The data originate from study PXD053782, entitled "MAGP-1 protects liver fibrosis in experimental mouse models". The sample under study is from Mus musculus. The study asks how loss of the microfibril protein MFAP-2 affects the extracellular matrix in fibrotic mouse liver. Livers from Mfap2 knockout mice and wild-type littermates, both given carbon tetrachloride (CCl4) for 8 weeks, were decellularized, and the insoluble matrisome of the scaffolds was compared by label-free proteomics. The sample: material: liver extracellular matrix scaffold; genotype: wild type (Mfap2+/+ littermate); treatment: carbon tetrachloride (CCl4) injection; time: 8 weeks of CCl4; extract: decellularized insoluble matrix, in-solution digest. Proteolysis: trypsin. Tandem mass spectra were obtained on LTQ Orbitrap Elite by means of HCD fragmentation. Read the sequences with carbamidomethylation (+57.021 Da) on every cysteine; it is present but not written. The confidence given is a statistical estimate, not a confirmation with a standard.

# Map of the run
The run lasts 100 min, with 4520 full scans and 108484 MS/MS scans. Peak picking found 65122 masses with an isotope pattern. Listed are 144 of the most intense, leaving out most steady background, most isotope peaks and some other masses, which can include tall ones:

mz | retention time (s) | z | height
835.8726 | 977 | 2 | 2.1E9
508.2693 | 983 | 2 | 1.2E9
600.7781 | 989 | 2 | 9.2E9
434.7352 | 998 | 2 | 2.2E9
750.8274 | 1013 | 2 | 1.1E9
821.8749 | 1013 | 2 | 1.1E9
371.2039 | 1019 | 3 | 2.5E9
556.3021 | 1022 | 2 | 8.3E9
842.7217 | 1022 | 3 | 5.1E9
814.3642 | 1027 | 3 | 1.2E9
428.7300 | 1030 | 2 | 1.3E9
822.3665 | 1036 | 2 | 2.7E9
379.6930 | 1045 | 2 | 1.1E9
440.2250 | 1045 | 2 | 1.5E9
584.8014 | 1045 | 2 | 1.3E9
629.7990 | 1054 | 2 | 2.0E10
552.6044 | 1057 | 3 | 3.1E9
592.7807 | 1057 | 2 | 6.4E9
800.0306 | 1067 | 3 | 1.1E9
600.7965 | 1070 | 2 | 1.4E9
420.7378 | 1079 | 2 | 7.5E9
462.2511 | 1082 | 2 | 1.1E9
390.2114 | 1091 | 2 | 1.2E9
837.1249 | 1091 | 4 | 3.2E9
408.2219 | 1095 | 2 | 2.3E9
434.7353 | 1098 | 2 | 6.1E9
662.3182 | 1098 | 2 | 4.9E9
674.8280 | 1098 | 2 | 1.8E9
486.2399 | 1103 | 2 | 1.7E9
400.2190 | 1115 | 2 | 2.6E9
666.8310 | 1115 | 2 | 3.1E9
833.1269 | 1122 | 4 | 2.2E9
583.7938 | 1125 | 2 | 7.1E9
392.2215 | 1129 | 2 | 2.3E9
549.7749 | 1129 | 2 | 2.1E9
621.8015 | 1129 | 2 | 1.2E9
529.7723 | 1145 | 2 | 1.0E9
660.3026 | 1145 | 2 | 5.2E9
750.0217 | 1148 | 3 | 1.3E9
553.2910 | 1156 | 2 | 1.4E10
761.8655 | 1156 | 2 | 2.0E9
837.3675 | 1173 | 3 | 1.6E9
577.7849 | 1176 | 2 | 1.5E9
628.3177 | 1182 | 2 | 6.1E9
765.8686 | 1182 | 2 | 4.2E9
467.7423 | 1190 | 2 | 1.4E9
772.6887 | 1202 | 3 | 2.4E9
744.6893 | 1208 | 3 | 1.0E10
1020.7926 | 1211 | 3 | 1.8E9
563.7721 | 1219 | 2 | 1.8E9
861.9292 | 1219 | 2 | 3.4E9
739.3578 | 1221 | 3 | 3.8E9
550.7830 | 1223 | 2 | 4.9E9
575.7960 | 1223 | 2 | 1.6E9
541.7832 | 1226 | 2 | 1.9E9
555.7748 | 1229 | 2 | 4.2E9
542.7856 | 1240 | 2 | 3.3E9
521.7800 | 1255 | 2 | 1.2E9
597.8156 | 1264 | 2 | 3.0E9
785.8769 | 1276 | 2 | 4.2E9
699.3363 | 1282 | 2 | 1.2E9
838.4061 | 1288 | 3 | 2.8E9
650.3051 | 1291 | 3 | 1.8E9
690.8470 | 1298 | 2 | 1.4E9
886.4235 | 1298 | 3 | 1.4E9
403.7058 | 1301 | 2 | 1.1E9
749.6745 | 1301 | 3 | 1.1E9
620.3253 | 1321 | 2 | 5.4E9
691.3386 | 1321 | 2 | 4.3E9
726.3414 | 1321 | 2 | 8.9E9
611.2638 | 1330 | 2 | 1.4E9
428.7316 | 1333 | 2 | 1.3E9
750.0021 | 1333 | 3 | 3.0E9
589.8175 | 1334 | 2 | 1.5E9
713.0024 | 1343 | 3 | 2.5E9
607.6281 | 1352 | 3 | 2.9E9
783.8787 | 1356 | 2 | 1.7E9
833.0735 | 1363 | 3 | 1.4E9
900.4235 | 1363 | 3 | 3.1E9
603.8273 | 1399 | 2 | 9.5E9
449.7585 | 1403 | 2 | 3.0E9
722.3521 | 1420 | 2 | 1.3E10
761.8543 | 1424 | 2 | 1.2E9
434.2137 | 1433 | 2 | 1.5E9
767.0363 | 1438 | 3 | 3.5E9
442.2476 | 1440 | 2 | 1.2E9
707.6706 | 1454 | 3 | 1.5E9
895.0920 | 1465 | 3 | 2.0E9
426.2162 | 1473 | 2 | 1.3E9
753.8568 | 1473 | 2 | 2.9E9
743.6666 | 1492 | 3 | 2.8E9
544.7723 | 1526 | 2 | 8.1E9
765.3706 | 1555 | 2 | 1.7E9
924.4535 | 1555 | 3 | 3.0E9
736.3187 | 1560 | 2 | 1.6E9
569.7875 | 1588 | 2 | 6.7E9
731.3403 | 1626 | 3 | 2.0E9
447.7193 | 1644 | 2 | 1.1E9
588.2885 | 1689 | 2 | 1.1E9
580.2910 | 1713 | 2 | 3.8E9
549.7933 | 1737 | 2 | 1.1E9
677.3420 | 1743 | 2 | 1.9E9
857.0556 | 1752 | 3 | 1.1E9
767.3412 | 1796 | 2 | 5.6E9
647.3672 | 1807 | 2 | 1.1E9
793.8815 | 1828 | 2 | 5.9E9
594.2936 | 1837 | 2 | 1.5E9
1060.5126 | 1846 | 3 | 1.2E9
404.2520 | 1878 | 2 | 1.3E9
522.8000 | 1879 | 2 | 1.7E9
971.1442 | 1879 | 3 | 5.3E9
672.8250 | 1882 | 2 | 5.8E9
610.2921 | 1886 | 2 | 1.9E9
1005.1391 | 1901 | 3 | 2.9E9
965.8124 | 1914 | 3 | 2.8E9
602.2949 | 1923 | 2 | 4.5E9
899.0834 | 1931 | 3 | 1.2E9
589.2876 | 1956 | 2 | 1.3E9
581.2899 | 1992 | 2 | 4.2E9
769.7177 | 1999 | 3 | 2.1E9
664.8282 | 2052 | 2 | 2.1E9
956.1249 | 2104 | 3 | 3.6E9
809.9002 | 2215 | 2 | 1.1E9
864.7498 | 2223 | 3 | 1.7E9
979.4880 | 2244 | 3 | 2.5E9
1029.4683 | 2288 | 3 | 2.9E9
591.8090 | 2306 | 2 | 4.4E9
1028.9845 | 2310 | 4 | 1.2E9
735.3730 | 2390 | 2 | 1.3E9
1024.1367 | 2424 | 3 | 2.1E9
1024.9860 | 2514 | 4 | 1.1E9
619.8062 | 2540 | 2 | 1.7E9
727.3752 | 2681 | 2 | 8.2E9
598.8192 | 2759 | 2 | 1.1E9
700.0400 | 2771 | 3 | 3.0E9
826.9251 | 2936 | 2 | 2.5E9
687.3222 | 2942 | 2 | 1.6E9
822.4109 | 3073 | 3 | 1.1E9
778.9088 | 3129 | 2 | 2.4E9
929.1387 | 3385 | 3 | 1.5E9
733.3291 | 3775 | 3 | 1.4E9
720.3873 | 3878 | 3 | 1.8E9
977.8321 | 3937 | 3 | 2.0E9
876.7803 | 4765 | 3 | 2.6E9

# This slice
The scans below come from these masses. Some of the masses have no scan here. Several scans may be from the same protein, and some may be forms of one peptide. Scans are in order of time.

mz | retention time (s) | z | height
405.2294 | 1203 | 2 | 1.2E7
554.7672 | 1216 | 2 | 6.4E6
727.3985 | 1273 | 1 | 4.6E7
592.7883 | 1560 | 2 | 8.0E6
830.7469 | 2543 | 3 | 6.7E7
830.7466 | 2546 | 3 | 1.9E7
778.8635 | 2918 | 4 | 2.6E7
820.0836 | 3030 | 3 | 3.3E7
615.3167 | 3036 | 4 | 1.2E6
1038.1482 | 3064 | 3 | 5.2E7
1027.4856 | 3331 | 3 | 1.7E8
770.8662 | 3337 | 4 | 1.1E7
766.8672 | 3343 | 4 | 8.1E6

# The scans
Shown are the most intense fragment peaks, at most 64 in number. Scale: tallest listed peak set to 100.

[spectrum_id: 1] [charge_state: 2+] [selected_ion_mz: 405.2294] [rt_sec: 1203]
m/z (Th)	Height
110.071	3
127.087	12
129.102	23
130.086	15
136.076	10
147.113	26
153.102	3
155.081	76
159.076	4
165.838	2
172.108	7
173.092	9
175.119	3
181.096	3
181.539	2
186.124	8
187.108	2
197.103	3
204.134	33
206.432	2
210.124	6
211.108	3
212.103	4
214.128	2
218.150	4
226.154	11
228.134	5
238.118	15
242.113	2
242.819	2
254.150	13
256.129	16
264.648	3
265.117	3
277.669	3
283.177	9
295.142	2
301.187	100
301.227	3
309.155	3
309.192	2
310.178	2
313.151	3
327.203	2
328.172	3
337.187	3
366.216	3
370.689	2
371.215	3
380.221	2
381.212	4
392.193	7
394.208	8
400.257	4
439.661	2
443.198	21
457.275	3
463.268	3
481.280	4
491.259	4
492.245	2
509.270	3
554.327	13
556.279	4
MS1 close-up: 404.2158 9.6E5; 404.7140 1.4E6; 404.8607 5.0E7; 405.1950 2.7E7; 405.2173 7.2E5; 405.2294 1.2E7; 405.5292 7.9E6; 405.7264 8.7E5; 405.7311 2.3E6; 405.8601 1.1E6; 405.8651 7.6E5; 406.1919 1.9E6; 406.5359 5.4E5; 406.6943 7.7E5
Proposed sequence: PGTPGVPGK
Assignment confidence: firm
From: Collagen alpha-1(IV) chain (Col4a1, P02463)
Fragment annotation: y3 = 301.187 | b2 = 155.081 | y2 = 204.134 | y1 = 147.113 | y1-H2O = 129.102 | b3 = 256.129 | y1-NH3 = 130.086 | b3-H2O = 238.118 | y6 = 554.327 | int(PGV) = 254.150 | a2 = 127.087 | y3-H2O = 283.177 | y2-H2O = 186.124 | b5-H2O = 392.193 | a3 = 228.134 | b6-H2O = 491.259 | y4 = 400.257 | int(GT) = 159.076 | a6 = 481.280 | int(GTPG) = 313.151 | b6 = 509.270 | y5 = 457.275 | y6++ = 277.669 | y2-NH3 = 187.108

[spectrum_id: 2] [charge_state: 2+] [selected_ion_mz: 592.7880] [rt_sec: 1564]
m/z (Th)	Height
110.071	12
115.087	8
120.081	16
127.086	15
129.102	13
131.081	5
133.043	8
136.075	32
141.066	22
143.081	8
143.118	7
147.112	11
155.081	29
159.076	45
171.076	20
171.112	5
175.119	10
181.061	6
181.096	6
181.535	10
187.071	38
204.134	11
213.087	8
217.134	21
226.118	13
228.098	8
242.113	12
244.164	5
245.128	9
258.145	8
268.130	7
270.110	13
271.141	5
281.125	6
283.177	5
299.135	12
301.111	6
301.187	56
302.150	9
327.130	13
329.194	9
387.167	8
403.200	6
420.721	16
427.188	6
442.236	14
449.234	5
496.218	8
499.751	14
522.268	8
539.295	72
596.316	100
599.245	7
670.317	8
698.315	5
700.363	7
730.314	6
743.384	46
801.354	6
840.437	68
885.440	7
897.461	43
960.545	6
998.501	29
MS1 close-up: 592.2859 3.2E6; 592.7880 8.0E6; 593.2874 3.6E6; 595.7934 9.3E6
Proposed sequence: GETGPFGPP[Oxidation]GPR
Assignment confidence: fair
From: Collagen alpha-1(IV) chain (Col4a1, P02463), if the peptide is right
Fragment annotation: y6 = 596.316 | y5 = 539.295 | y8 = 840.437 | y7 = 743.384 | a2 = 159.076 | y9 = 897.461 | b2 = 187.071 | int(GP) = 155.081 | y10 = 998.501 | int(PF-CO) = 217.134 | int(P[Oxidation]G) = 171.076 | y8++ = 420.721 | F immonium = 120.081 | int(GP-CO) = 127.086 | y10++ = 499.751 | y4 = 442.236 | b4-H2O = 327.130 | b3-H2O = 270.110 | y1 = 175.119 | int(PF) = 245.128 | int(GPF) = 302.150 | y3 = 329.194 | int(P[Oxidation]G-CO) = 143.081 | y5-NH3 = 522.268 | int(GPP[Oxidation]) = 268.130 | int(TGPF) = 403.200 | y9++ = 449.234

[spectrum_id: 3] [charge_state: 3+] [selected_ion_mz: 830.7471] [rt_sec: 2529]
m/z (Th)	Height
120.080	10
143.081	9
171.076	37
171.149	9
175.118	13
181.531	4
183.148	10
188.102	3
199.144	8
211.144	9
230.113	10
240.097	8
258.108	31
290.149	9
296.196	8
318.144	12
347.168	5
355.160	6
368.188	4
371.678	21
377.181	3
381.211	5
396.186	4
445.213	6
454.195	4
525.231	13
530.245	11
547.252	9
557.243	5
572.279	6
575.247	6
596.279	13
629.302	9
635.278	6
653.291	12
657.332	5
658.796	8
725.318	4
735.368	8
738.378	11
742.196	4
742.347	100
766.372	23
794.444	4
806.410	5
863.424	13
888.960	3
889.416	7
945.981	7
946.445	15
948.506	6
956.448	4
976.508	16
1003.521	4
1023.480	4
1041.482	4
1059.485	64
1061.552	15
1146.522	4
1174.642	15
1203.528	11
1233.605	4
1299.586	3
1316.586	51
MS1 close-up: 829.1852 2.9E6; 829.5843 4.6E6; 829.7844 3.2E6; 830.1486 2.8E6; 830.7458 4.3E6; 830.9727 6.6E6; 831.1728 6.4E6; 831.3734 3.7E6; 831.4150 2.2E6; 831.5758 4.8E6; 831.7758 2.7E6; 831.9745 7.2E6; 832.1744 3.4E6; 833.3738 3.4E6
Proposed sequence: VVPLP[Oxidation]GP[Oxidation]P[Oxidation]GAAGLP[Oxidation]GSP[Oxidation]GFP[Oxidation]GPQGDR
Assignment confidence: fair
From: Collagen alpha-1(IV) chain (Col4a1, P02463), if the peptide is right
Fragment annotation: y7 = 742.347 | y10 = 1059.485 | y13 = 1316.586 | int(P[Oxidation]G) = 171.076 | int(P[Oxidation]GS) = 258.108 | y7++ = 371.678 | y9 = 946.445 | b12 = 1061.552 | b13 = 1174.642 | y1 = 175.118 | int(P[Oxidation]GP[Oxidation]P[Oxidation]GA) = 525.231 | int(P[Oxidation]GF) = 318.144 | y10++ = 530.245 | y12 = 1203.528 | F immonium = 120.080 | int(PL-CO) = 183.148 | a2 = 171.149 | int(AA) = 143.081 | int(PL) = 211.144 | y2 = 290.149 | y6 = 629.302 | y13++ = 658.796 | int(P[Oxidation]GS-H2O) = 240.097 | b3 = 296.196 | b2 = 199.144 | y8 = 889.416 | y8++ = 445.213 | int(P[Oxidation]GSP[Oxidation]GF) = 575.247 | y5 = 572.279 | int(P[Oxidation]P[Oxidation]GA) = 355.160 | y3 = 347.168 | int(PLP[Oxidation]G) = 381.211 | y11 = 1146.522 | y7-NH3 = 725.318 | int(P[Oxidation]GP[Oxidation]P[Oxidation]G) = 454.195 | int(P[Oxidation]GPQ) = 396.186 | y22++ = 1041.482 | y20++ = 956.448

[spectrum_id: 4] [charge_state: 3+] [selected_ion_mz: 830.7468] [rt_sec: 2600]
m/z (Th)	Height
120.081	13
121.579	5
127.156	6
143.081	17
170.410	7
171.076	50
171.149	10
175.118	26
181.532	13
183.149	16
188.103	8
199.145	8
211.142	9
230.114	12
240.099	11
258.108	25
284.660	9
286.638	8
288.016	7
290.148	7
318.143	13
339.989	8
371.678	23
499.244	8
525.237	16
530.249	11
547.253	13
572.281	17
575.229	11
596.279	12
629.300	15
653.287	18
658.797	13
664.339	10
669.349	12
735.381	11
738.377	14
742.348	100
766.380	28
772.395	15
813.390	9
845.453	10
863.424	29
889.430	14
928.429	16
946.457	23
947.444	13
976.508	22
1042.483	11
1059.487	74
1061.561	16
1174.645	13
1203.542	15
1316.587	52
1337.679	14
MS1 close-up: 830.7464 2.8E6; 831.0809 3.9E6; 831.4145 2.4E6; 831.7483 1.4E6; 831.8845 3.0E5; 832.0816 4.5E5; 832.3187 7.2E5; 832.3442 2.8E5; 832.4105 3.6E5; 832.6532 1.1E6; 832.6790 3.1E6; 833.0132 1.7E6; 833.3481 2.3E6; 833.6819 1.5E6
Proposed sequence: VVP[Oxidation]LP[Oxidation]GPP[Oxidation]GAAGLP[Oxidation]GSP[Oxidation]GFP[Oxidation]GPQGDR
Assignment confidence: speculative
Next best: VVPLP[Oxidation]GP[Oxidation]P[Oxidation]GAAGLP[Oxidation]GSP[Oxidation]GFP[Oxidation]GPQGDR - speculative
These differ only in where the modification sits.
From: Collagen alpha-1(IV) chain (Col4a1, P02463), if the peptide is right
Fragment annotation, taking the likeliest candidate: y7 = 742.348 | y10 = 1059.487 | y13 = 1316.587 | int(P[Oxidation]G) = 171.076 | y1 = 175.118 | int(P[Oxidation]GS) = 258.108 | y7++ = 371.678 | int(AA) = 143.081 | y5 = 572.281 | y9-H2O = 928.429 | b12 = 1061.561 | y12 = 1203.542 | y6 = 629.300 | b13 = 1174.645 | F immonium = 120.081 | int(P[Oxidation]GF) = 318.143 | y13++ = 658.797 | y10++ = 530.249 | int(P[Oxidation]GS-H2O) = 240.099 | a2 = 171.149 | b2 = 199.145 | y5++ = 286.638 | y2 = 290.148

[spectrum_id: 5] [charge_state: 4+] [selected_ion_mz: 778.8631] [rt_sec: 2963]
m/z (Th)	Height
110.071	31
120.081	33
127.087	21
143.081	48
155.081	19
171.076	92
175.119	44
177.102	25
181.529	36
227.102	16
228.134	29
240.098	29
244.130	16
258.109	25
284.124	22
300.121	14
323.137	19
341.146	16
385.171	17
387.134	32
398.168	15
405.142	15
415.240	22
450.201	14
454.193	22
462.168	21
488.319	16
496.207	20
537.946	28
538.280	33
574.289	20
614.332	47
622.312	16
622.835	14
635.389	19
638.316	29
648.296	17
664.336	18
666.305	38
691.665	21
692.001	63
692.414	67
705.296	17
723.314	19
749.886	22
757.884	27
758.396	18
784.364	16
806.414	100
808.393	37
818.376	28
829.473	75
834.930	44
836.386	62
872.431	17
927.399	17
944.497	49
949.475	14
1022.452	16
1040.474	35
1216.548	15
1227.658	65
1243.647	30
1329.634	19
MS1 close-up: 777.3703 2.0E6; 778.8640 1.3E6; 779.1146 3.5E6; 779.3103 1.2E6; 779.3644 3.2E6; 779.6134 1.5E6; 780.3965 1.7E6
Proposed sequence: GFP[Oxidation]GPP[Oxidation]GP[Oxidation]DGLP[Oxidation]GSM[Oxidation]GP[Oxidation]P[Oxidation]GTPSVDHGFLVTR
Assignment confidence: speculative
Next best: GFP[Oxidation]GP[Oxidation]P[Oxidation]GPDGLP[Oxidation]GSM[Oxidation]GP[Oxidation]P[Oxidation]GTPSVDHGFLVTR - speculative
These differ only in where the modification sits.
From: Collagen alpha-1(IV) chain (Col4a1, P02463), if the peptide is right
Fragment annotation, taking the likeliest candidate: y15++ = 806.414 | int(P[Oxidation]G) = 171.076 | y7 = 829.473 | y6 = 692.414 | y11 = 1227.658 | y8 = 944.497 | int(P[Oxidation]G-CO) = 143.081 | y11++ = 614.332 | y1 = 175.119 | y16++ = 834.930 | b11 = 1040.474 | F immonium = 120.081 | y15+++ M+1 = 538.280 | H immonium = 110.071 | int(P[Oxidation]GS-H2O) = 240.098 | y15+++ = 537.946 | int(P[Oxidation]GS) = 258.109 | a2 = 177.102 | y14++ = 749.886 | int(P[Oxidation]GP[Oxidation]) = 284.124 | y7++ = 415.240 | y20+++ = 691.665 | int(GP-CO) = 127.087 | int(P[Oxidation]GSM[Oxidation]G) = 462.168 | int(PP[Oxidation]GP[Oxidation]D) = 496.207 | int(GP) = 155.081 | y5 = 635.389 | int(P[Oxidation]P[Oxidation]GT) = 385.171 | b10 = 927.399 | y4 = 488.319 | int(GP[Oxidation]P[Oxidation]G) = 341.146

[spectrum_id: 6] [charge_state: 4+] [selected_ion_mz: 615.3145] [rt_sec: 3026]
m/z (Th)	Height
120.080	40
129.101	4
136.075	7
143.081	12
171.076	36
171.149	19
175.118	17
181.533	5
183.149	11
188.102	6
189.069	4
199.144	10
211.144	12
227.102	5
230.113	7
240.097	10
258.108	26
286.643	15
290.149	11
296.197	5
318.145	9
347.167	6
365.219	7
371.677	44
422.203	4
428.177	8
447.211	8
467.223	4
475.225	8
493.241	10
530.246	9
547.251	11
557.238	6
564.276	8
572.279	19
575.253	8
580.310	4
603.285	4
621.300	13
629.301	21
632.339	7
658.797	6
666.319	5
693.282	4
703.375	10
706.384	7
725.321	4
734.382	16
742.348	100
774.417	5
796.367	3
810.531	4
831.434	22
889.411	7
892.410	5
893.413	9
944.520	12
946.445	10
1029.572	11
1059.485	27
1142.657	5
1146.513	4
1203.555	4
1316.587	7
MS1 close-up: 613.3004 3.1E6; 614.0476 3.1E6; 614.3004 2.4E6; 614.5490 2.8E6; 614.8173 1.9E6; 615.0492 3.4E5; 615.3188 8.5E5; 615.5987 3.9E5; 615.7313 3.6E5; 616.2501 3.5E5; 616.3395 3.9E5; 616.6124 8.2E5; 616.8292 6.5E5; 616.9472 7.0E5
Proposed sequence: VVPLP[Oxidation]GPPGAAGLP[Oxidation]GSP[Oxidation]GFP[Oxidation]GPQGDR
Assignment confidence: speculative
Next best: VVPLPGPP[Oxidation]GAAGLP[Oxidation]GSP[Oxidation]GFP[Oxidation]GPQGDR - speculative
These differ only in where the modification sits.
From: Collagen alpha-1(IV) chain (Col4a1, P02463), if the peptide is right
Fragment annotation, taking the likeliest candidate: y7 = 742.348 | y7++ = 371.677 | F immonium = 120.080 | int(P[Oxidation]G) = 171.076 | y10 = 1059.485 | int(P[Oxidation]GS) = 258.108 | y6 = 629.301 | y5 = 572.279 | a2 = 171.149 | y1 = 175.118 | y5++ = 286.643 | int(AA) = 143.081 | int(PL) = 211.144 | int(PL-CO) = 183.149 | y2 = 290.149 | b12 = 1029.572 | b2 = 199.144 | int(P[Oxidation]GPPGA) = 493.241 | y9 = 946.445 | int(P[Oxidation]GS-H2O) = 240.097 | int(P[Oxidation]GF) = 318.145 | y10++ = 530.246 | int(P[Oxidation]GSP[Oxidation]G) = 428.177 | y4 = 475.225 | y13 = 1316.587 | y8 = 889.411 | y3 = 347.167 | y13++ = 658.797 | b13 = 1142.657 | b3 = 296.197 | y11 = 1146.513 | y7-NH3 = 725.321 | int(P[Oxidation]GPPG) = 422.203

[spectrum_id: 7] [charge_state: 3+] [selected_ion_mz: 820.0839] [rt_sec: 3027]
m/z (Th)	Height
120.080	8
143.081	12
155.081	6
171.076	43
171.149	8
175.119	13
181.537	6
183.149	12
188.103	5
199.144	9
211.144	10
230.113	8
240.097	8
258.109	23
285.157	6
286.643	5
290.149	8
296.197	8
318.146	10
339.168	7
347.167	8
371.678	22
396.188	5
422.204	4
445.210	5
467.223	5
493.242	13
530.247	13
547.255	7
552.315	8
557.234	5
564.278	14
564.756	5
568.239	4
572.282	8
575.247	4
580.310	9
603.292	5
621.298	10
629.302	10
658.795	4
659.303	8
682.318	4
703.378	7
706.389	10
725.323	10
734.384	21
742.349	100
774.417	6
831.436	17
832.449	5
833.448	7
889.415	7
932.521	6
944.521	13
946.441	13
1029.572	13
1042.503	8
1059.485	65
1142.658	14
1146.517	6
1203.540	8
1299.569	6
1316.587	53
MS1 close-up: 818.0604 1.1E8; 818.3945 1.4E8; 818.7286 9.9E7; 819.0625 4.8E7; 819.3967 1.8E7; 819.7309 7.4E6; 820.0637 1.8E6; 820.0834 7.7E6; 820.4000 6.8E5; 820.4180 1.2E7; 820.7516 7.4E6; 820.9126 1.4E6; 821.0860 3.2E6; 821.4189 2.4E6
Proposed sequence: VVPLPGPP[Oxidation]GAAGLP[Oxidation]GSP[Oxidation]GFP[Oxidation]GPQGDR
Assignment confidence: speculative
Next best: VVPLP[Oxidation]GPPGAAGLP[Oxidation]GSP[Oxidation]GFP[Oxidation]GPQGDR - speculative
These differ only in where the modification sits.
From: Collagen alpha-1(IV) chain (Col4a1, P02463), if the peptide is right
Fragment annotation, taking the likeliest candidate: y7 = 742.349 | y10 = 1059.485 | y13 = 1316.587 | int(P[Oxidation]G) = 171.076 | int(P[Oxidation]GS) = 258.109 | y7++ = 371.678 | b13 = 1142.658 | b12 = 1029.572 | y1 = 175.119 | int(PGPP[Oxidation]GA) = 493.242 | y9 = 946.441 | y10++ = 530.247 | int(PL-CO) = 183.149 | int(AA) = 143.081 | int(PL) = 211.144 | y6 = 629.302 | y7-NH3 = 725.323 | int(P[Oxidation]GF) = 318.146 | b2 = 199.144 | y2 = 290.149 | int(P[Oxidation]GS-H2O) = 240.097 | b3 = 296.197 | F immonium = 120.080 | y3 = 347.167 | y12 = 1203.540 | y5 = 572.282 | a2 = 171.149 | y8 = 889.415 | int(PP[Oxidation]GA) = 339.168 | y11 = 1146.517 | y13-NH3 = 1299.569 | int(PG) = 155.081 | y11-H2O++ = 564.756 | y8++ = 445.210 | int(PP[Oxidation]GAAG) = 467.223 | y5++ = 286.643 | int(P[Oxidation]GPQ) = 396.188 | y13++ = 658.795 | int(P[Oxidation]GPQGD) = 568.239 | int(P[Oxidation]GSP[Oxidation]GF) = 575.247 | int(PGPP[Oxidation]G) = 422.204

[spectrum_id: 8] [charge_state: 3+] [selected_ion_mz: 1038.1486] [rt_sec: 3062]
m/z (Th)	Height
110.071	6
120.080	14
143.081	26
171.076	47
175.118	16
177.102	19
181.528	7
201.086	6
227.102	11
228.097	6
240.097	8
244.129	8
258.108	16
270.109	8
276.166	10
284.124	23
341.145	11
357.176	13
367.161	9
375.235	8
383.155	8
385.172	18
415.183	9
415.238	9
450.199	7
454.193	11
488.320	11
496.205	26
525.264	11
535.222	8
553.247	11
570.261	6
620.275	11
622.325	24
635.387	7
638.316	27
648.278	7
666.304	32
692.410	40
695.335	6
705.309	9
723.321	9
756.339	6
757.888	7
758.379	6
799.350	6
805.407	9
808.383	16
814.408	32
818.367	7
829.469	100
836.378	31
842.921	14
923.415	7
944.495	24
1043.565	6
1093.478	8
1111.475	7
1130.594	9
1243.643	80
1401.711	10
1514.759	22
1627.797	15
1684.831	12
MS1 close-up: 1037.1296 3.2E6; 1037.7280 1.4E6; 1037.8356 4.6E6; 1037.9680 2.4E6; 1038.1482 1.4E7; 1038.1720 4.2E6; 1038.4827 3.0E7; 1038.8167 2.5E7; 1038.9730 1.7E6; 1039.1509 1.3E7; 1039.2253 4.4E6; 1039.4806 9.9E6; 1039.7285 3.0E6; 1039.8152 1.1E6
Proposed sequence: GFP[Oxidation]GP[Oxidation]P[Oxidation]GPDGLP[Oxidation]GSMGP[Oxidation]P[Oxidation]GTP[Oxidation]SVDHGFLVTR
Assignment confidence: speculative
Next best: GFP[Oxidation]GPP[Oxidation]GP[Oxidation]DGLP[Oxidation]GSMGP[Oxidation]P[Oxidation]GTP[Oxidation]SVDHGFLVTR - speculative; GFP[Oxidation]GPP[Oxidation]GPDGLP[Oxidation]GSM[Oxidation]GP[Oxidation]P[Oxidation]GTP[Oxidation]SVDHGFLVTR - speculative
These differ only in where the modification sits.
From: Collagen alpha-1(IV) chain (Col4a1, P02463), if the peptide is right
Fragment annotation, taking the likeliest candidate: y7 = 829.469 | y11 = 1243.643 | int(P[Oxidation]G) = 171.076 | y6 = 692.410 | y15++ = 814.408 | int(P[Oxidation]P[Oxidation]GPD) = 496.205 | int(P[Oxidation]G-CO) = 143.081 | y11++ = 622.325 | y8 = 944.495 | int(P[Oxidation]GP[Oxidation]) = 284.124 | y14 = 1514.759 | a2 = 177.102 | int(P[Oxidation]P[Oxidation]GT) = 385.172 | int(P[Oxidation]GS) = 258.108 | y1 = 175.118 | y15 = 1627.797 | F immonium = 120.080 | y16++ = 842.921 | y16 = 1684.831 | y4 = 488.320 | int(P[Oxidation]GP[Oxidation]P[Oxidation]G) = 454.193 | int(GP[Oxidation]P[Oxidation]G) = 341.145 | int(P[Oxidation]P[Oxidation]) = 227.102 | y13 = 1401.711 | y2 = 276.166 | y7++ = 415.238 | y15-H2O++ = 805.407 | int(P[Oxidation]SVD) = 415.183 | y10 = 1130.594 | int(GPD) = 270.109 | int(P[Oxidation]GPD) = 383.155 | int(P[Oxidation]GS-H2O) = 240.097 | y3 = 375.235 | y5 = 635.387 | y14++ = 757.888 | y9 = 1043.565 | H immonium = 110.071 | int(P[Oxidation]S) = 201.086

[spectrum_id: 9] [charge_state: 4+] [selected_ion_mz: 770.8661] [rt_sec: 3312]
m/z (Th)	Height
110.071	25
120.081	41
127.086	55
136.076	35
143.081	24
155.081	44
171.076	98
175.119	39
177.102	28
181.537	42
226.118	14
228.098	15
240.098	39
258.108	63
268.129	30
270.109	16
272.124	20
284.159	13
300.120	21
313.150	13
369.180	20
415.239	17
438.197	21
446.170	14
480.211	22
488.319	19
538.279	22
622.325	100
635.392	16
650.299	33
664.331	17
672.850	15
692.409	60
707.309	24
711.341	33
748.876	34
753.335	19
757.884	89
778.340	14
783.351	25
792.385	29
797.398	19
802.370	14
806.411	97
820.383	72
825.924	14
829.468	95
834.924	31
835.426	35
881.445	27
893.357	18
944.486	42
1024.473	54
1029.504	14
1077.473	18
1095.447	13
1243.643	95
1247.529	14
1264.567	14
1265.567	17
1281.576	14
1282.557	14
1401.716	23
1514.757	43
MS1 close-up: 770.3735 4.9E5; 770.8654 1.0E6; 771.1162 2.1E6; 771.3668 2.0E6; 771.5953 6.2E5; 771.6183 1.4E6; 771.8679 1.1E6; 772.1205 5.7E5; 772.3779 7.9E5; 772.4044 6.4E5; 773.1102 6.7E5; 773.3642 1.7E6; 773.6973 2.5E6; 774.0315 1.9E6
Proposed sequence: GFP[Oxidation]GPPGP[Oxidation]DGLP[Oxidation]GSMGPP[Oxidation]GTP[Oxidation]SVDHGFLVTR
Assignment confidence: speculative
Next best: GFPGPP[Oxidation]GP[Oxidation]DGLP[Oxidation]GSMGPP[Oxidation]GTP[Oxidation]SVDHGFLVTR - speculative
These differ only in where the modification sits.
From: Collagen alpha-1(IV) chain (Col4a1, P02463), if the peptide is right
Fragment annotation, taking the likeliest candidate: y11++ = 622.325 | int(P[Oxidation]G) = 171.076 | y15++ = 806.411 | y7 = 829.468 | y11 = 1243.643 | y14++ = 757.884 | int(P[Oxidation]GS) = 258.108 | y6 = 692.409 | int(GP-CO) = 127.086 | b11 = 1024.473 | int(GP) = 155.081 | y14 = 1514.757 | F immonium = 120.081 | int(P[Oxidation]GS-H2O) = 240.098 | y1 = 175.119 | y16++ M+1 = 835.426 | y14-H2O++ = 748.876 | y16++ = 834.924 | int(P[Oxidation]GP) = 268.129 | a2 = 177.102 | H immonium = 110.071 | int(P[Oxidation]G-CO) = 143.081 | y13 = 1401.716 | int(PPGP[Oxidation]D) = 480.211 | int(P[Oxidation]GT) = 272.124 | int(PP[Oxidation]GT) = 369.180 | y15-H2O++ = 797.398 | y4 = 488.319 | y7++ = 415.239 | y12-NH3++ = 664.331 | y5 = 635.392 | y12++ = 672.850 | int(P[Oxidation]GSMG) = 446.170 | b14 = 1281.576 | int(GLP[Oxidation]) = 284.159

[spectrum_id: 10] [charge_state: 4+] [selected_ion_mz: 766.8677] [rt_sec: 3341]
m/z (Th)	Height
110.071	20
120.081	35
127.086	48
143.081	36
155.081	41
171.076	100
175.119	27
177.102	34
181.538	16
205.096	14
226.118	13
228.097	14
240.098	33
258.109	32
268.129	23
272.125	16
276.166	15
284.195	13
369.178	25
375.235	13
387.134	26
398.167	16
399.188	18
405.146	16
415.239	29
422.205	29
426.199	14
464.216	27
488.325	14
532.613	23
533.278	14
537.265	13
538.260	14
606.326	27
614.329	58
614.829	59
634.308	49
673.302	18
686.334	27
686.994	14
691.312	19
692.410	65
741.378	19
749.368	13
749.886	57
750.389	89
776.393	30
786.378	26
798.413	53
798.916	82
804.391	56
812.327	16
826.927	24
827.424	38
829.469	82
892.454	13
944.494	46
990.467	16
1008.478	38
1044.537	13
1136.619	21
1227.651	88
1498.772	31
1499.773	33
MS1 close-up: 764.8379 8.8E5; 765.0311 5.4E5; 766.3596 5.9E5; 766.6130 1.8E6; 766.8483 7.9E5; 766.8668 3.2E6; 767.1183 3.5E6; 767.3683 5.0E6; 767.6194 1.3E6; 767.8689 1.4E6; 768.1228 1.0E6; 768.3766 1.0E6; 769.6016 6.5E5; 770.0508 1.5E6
Proposed sequence: GFP[Oxidation]GPP[Oxidation]GPDGLP[Oxidation]GSMGPP[Oxidation]GTPSVDHGFLVTR
Assignment confidence: speculative
Next best: GFP[Oxidation]GPPGPDGLP[Oxidation]GSM[Oxidation]GPP[Oxidation]GTPSVDHGFLVTR - speculative
These differ only in where the modification sits.
From: Collagen alpha-1(IV) chain (Col4a1, P02463), if the peptide is right
Fragment annotation, taking the likeliest candidate: y14++ M+1 = 750.389 | y11 = 1227.651 | y7 = 829.469 | y15++ M+1 = 798.916 | y6 = 692.410 | y11++ M+1 = 614.829 | y11++ = 614.329 | y14++ = 749.886 | y15++ = 798.413 | y8 = 944.494 | y16++ M+1 = 827.424 | F immonium = 120.081 | a2 = 177.102 | y14 M+1 = 1499.773 | int(P[Oxidation]GS-H2O) = 240.098 | int(P[Oxidation]GS) = 258.109 | y14 = 1498.772 | y7++ = 415.239 | y1 = 175.119 | int(PP[Oxidation]GT) = 369.178 | y16++ = 826.927 | int(P[Oxidation]GP) = 268.129 | y15+++ = 532.613 | H immonium = 110.071 | y14-NH3++ = 741.378 | int(DGLP[Oxidation]) = 399.188 | int(P[Oxidation]GT) = 272.125 | y2 = 276.166 | b2 = 205.096 | y4 = 488.325 | y3 = 375.235 | y17++ = 892.454

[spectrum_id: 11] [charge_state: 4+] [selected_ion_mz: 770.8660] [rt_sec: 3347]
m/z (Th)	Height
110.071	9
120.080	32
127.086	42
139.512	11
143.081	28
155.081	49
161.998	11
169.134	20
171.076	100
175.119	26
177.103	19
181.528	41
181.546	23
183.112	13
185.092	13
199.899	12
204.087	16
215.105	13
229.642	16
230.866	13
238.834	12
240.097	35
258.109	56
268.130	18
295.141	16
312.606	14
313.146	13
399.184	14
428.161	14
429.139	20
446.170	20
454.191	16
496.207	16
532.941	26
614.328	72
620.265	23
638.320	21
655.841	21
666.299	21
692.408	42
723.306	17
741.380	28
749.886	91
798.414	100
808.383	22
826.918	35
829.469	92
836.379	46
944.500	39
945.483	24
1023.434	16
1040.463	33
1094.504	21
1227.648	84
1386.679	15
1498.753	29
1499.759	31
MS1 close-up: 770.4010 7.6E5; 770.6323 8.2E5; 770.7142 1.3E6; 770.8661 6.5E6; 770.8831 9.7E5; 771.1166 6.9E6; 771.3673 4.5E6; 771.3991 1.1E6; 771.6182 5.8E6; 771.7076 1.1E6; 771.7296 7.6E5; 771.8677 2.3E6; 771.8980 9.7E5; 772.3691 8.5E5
Proposed sequence: GFP[Oxidation]GP[Oxidation]P[Oxidation]GPDGLP[Oxidation]GSMGPP[Oxidation]GTPSVDHGFLVTR
Assignment confidence: speculative
From: Collagen alpha-1(IV) chain (Col4a1, P02463), if the peptide is right
Fragment annotation: y15++ = 798.414 | int(P[Oxidation]G) = 171.076 | y7 = 829.469 | y14++ = 749.886 | y11 = 1227.648 | y11++ = 614.328 | int(P[Oxidation]GS) = 258.109 | int(GP) = 155.081 | int(GP-CO) = 127.086 | y6 = 692.408 | y8 = 944.500 | y16++ = 826.918 | int(P[Oxidation]GS-H2O) = 240.097 | b11 = 1040.463 | F immonium = 120.080 | y14 M+1 = 1499.759 | y14 = 1498.753 | y14-NH3++ = 741.380 | int(P[Oxidation]G-CO) = 143.081 | y1 = 175.119 | y24+++ = 808.383 | y12-H2O++ = 655.841 | int(P[Oxidation]GSMG) = 446.170 | a2 = 177.103 | int(P[Oxidation]GP) = 268.130 | int(P[Oxidation]GP[Oxidation]P[Oxidation]G) = 454.191 | int(P[Oxidation]P[Oxidation]GPD) = 496.207 | int(DGLP[Oxidation]) = 399.184 | int(PS) = 185.092 | H immonium = 110.071

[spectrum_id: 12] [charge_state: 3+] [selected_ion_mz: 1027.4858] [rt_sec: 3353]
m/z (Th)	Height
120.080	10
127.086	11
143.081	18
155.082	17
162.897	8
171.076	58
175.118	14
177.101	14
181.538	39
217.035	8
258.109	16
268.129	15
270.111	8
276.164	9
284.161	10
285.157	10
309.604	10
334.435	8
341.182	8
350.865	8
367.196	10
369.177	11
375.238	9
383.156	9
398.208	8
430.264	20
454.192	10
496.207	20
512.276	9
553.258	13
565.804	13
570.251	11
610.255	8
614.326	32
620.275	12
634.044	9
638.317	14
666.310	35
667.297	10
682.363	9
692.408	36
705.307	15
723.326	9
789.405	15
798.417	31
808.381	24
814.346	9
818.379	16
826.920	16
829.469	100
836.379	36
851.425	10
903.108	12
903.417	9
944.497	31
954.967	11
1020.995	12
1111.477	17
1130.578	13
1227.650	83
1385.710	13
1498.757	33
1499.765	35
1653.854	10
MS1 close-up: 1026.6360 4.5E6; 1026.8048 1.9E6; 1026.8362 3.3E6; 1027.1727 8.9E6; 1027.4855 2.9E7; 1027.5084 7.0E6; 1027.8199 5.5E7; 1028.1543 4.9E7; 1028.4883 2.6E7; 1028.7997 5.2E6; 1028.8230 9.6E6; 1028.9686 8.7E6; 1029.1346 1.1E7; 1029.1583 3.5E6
Proposed sequence: GFP[Oxidation]GP[Oxidation]P[Oxidation]GPDGLP[Oxidation]GSMGPP[Oxidation]GTPSVDHGFLVTR
Assignment confidence: speculative
From: Collagen alpha-1(IV) chain (Col4a1, P02463), if the peptide is right
Fragment annotation: y7 = 829.469 | y11 = 1227.650 | int(P[Oxidation]G) = 171.076 | y6 = 692.408 | y14 M+1 = 1499.765 | y14 = 1498.757 | y11++ = 614.326 | y15++ = 798.417 | y8 = 944.497 | int(P[Oxidation]G-CO) = 143.081 | int(GP) = 155.082 | y16++ = 826.920 | int(P[Oxidation]GS) = 258.109 | y15-H2O++ = 789.405 | int(P[Oxidation]GP) = 268.129 | y1 = 175.118 | a2 = 177.101 | y10++ = 565.804 | int(P[Oxidation]GPDGL) = 553.258 | y10 = 1130.578 | y13 = 1385.710 | y20++ = 1020.995 | int(GP-CO) = 127.086 | int(PP[Oxidation]GT) = 369.177 | int(P[Oxidation]GP[Oxidation]P[Oxidation]G) = 454.192 | int(GLP[Oxidation]) = 284.161 | F immonium = 120.080 | y2 = 276.164 | int(P[Oxidation]GPD) = 383.156 | y3 = 375.238 | int(GLP[Oxidation]G) = 341.182

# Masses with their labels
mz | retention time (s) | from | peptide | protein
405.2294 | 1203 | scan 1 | PGTPGVPGK | Col4a1
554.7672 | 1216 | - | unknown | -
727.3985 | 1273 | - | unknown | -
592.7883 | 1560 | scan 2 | GETGPFGPP[Oxidation]GPR (uncertain) | Col4a1, if the peptide is right
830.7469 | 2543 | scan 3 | VVPLP[Oxidation]GP[Oxidation]P[Oxidation]GAAGLP[Oxidation]GSP[Oxidation]GFP[Oxidation]GPQGDR (uncertain) | Col4a1, if the peptide is right
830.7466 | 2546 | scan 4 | VVP[Oxidation]LP[Oxidation]GPP[Oxidation]GAAGLP[Oxidation]GSP[Oxidation]GFP[Oxidation]GPQGDR (only a guess) | Col4a1, if the peptide is right
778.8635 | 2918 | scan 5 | GFP[Oxidation]GPP[Oxidation]GP[Oxidation]DGLP[Oxidation]GSM[Oxidation]GP[Oxidation]P[Oxidation]GTPSVDHGFLVTR (only a guess) | Col4a1, if the peptide is right
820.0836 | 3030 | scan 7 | VVPLPGPP[Oxidation]GAAGLP[Oxidation]GSP[Oxidation]GFP[Oxidation]GPQGDR (only a guess) | Col4a1, if the peptide is right
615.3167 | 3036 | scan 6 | VVPLP[Oxidation]GPPGAAGLP[Oxidation]GSP[Oxidation]GFP[Oxidation]GPQGDR (only a guess) | Col4a1, if the peptide is right
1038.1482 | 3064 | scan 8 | GFP[Oxidation]GP[Oxidation]P[Oxidation]GPDGLP[Oxidation]GSMGP[Oxidation]P[Oxidation]GTP[Oxidation]SVDHGFLVTR (only a guess) | Col4a1, if the peptide is right
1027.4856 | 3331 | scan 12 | GFP[Oxidation]GP[Oxidation]P[Oxidation]GPDGLP[Oxidation]GSMGPP[Oxidation]GTPSVDHGFLVTR (only a guess) | Col4a1, if the peptide is right
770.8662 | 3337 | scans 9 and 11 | GFP[Oxidation]GP[Oxidation]P[Oxidation]GPDGLP[Oxidation]GSMGPP[Oxidation]GTPSVDHGFLVTR (only a guess) | Col4a1, if the peptide is right
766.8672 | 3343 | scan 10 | GFP[Oxidation]GPP[Oxidation]GPDGLP[Oxidation]GSMGPP[Oxidation]GTPSVDHGFLVTR (only a guess) | Col4a1, if the peptide is right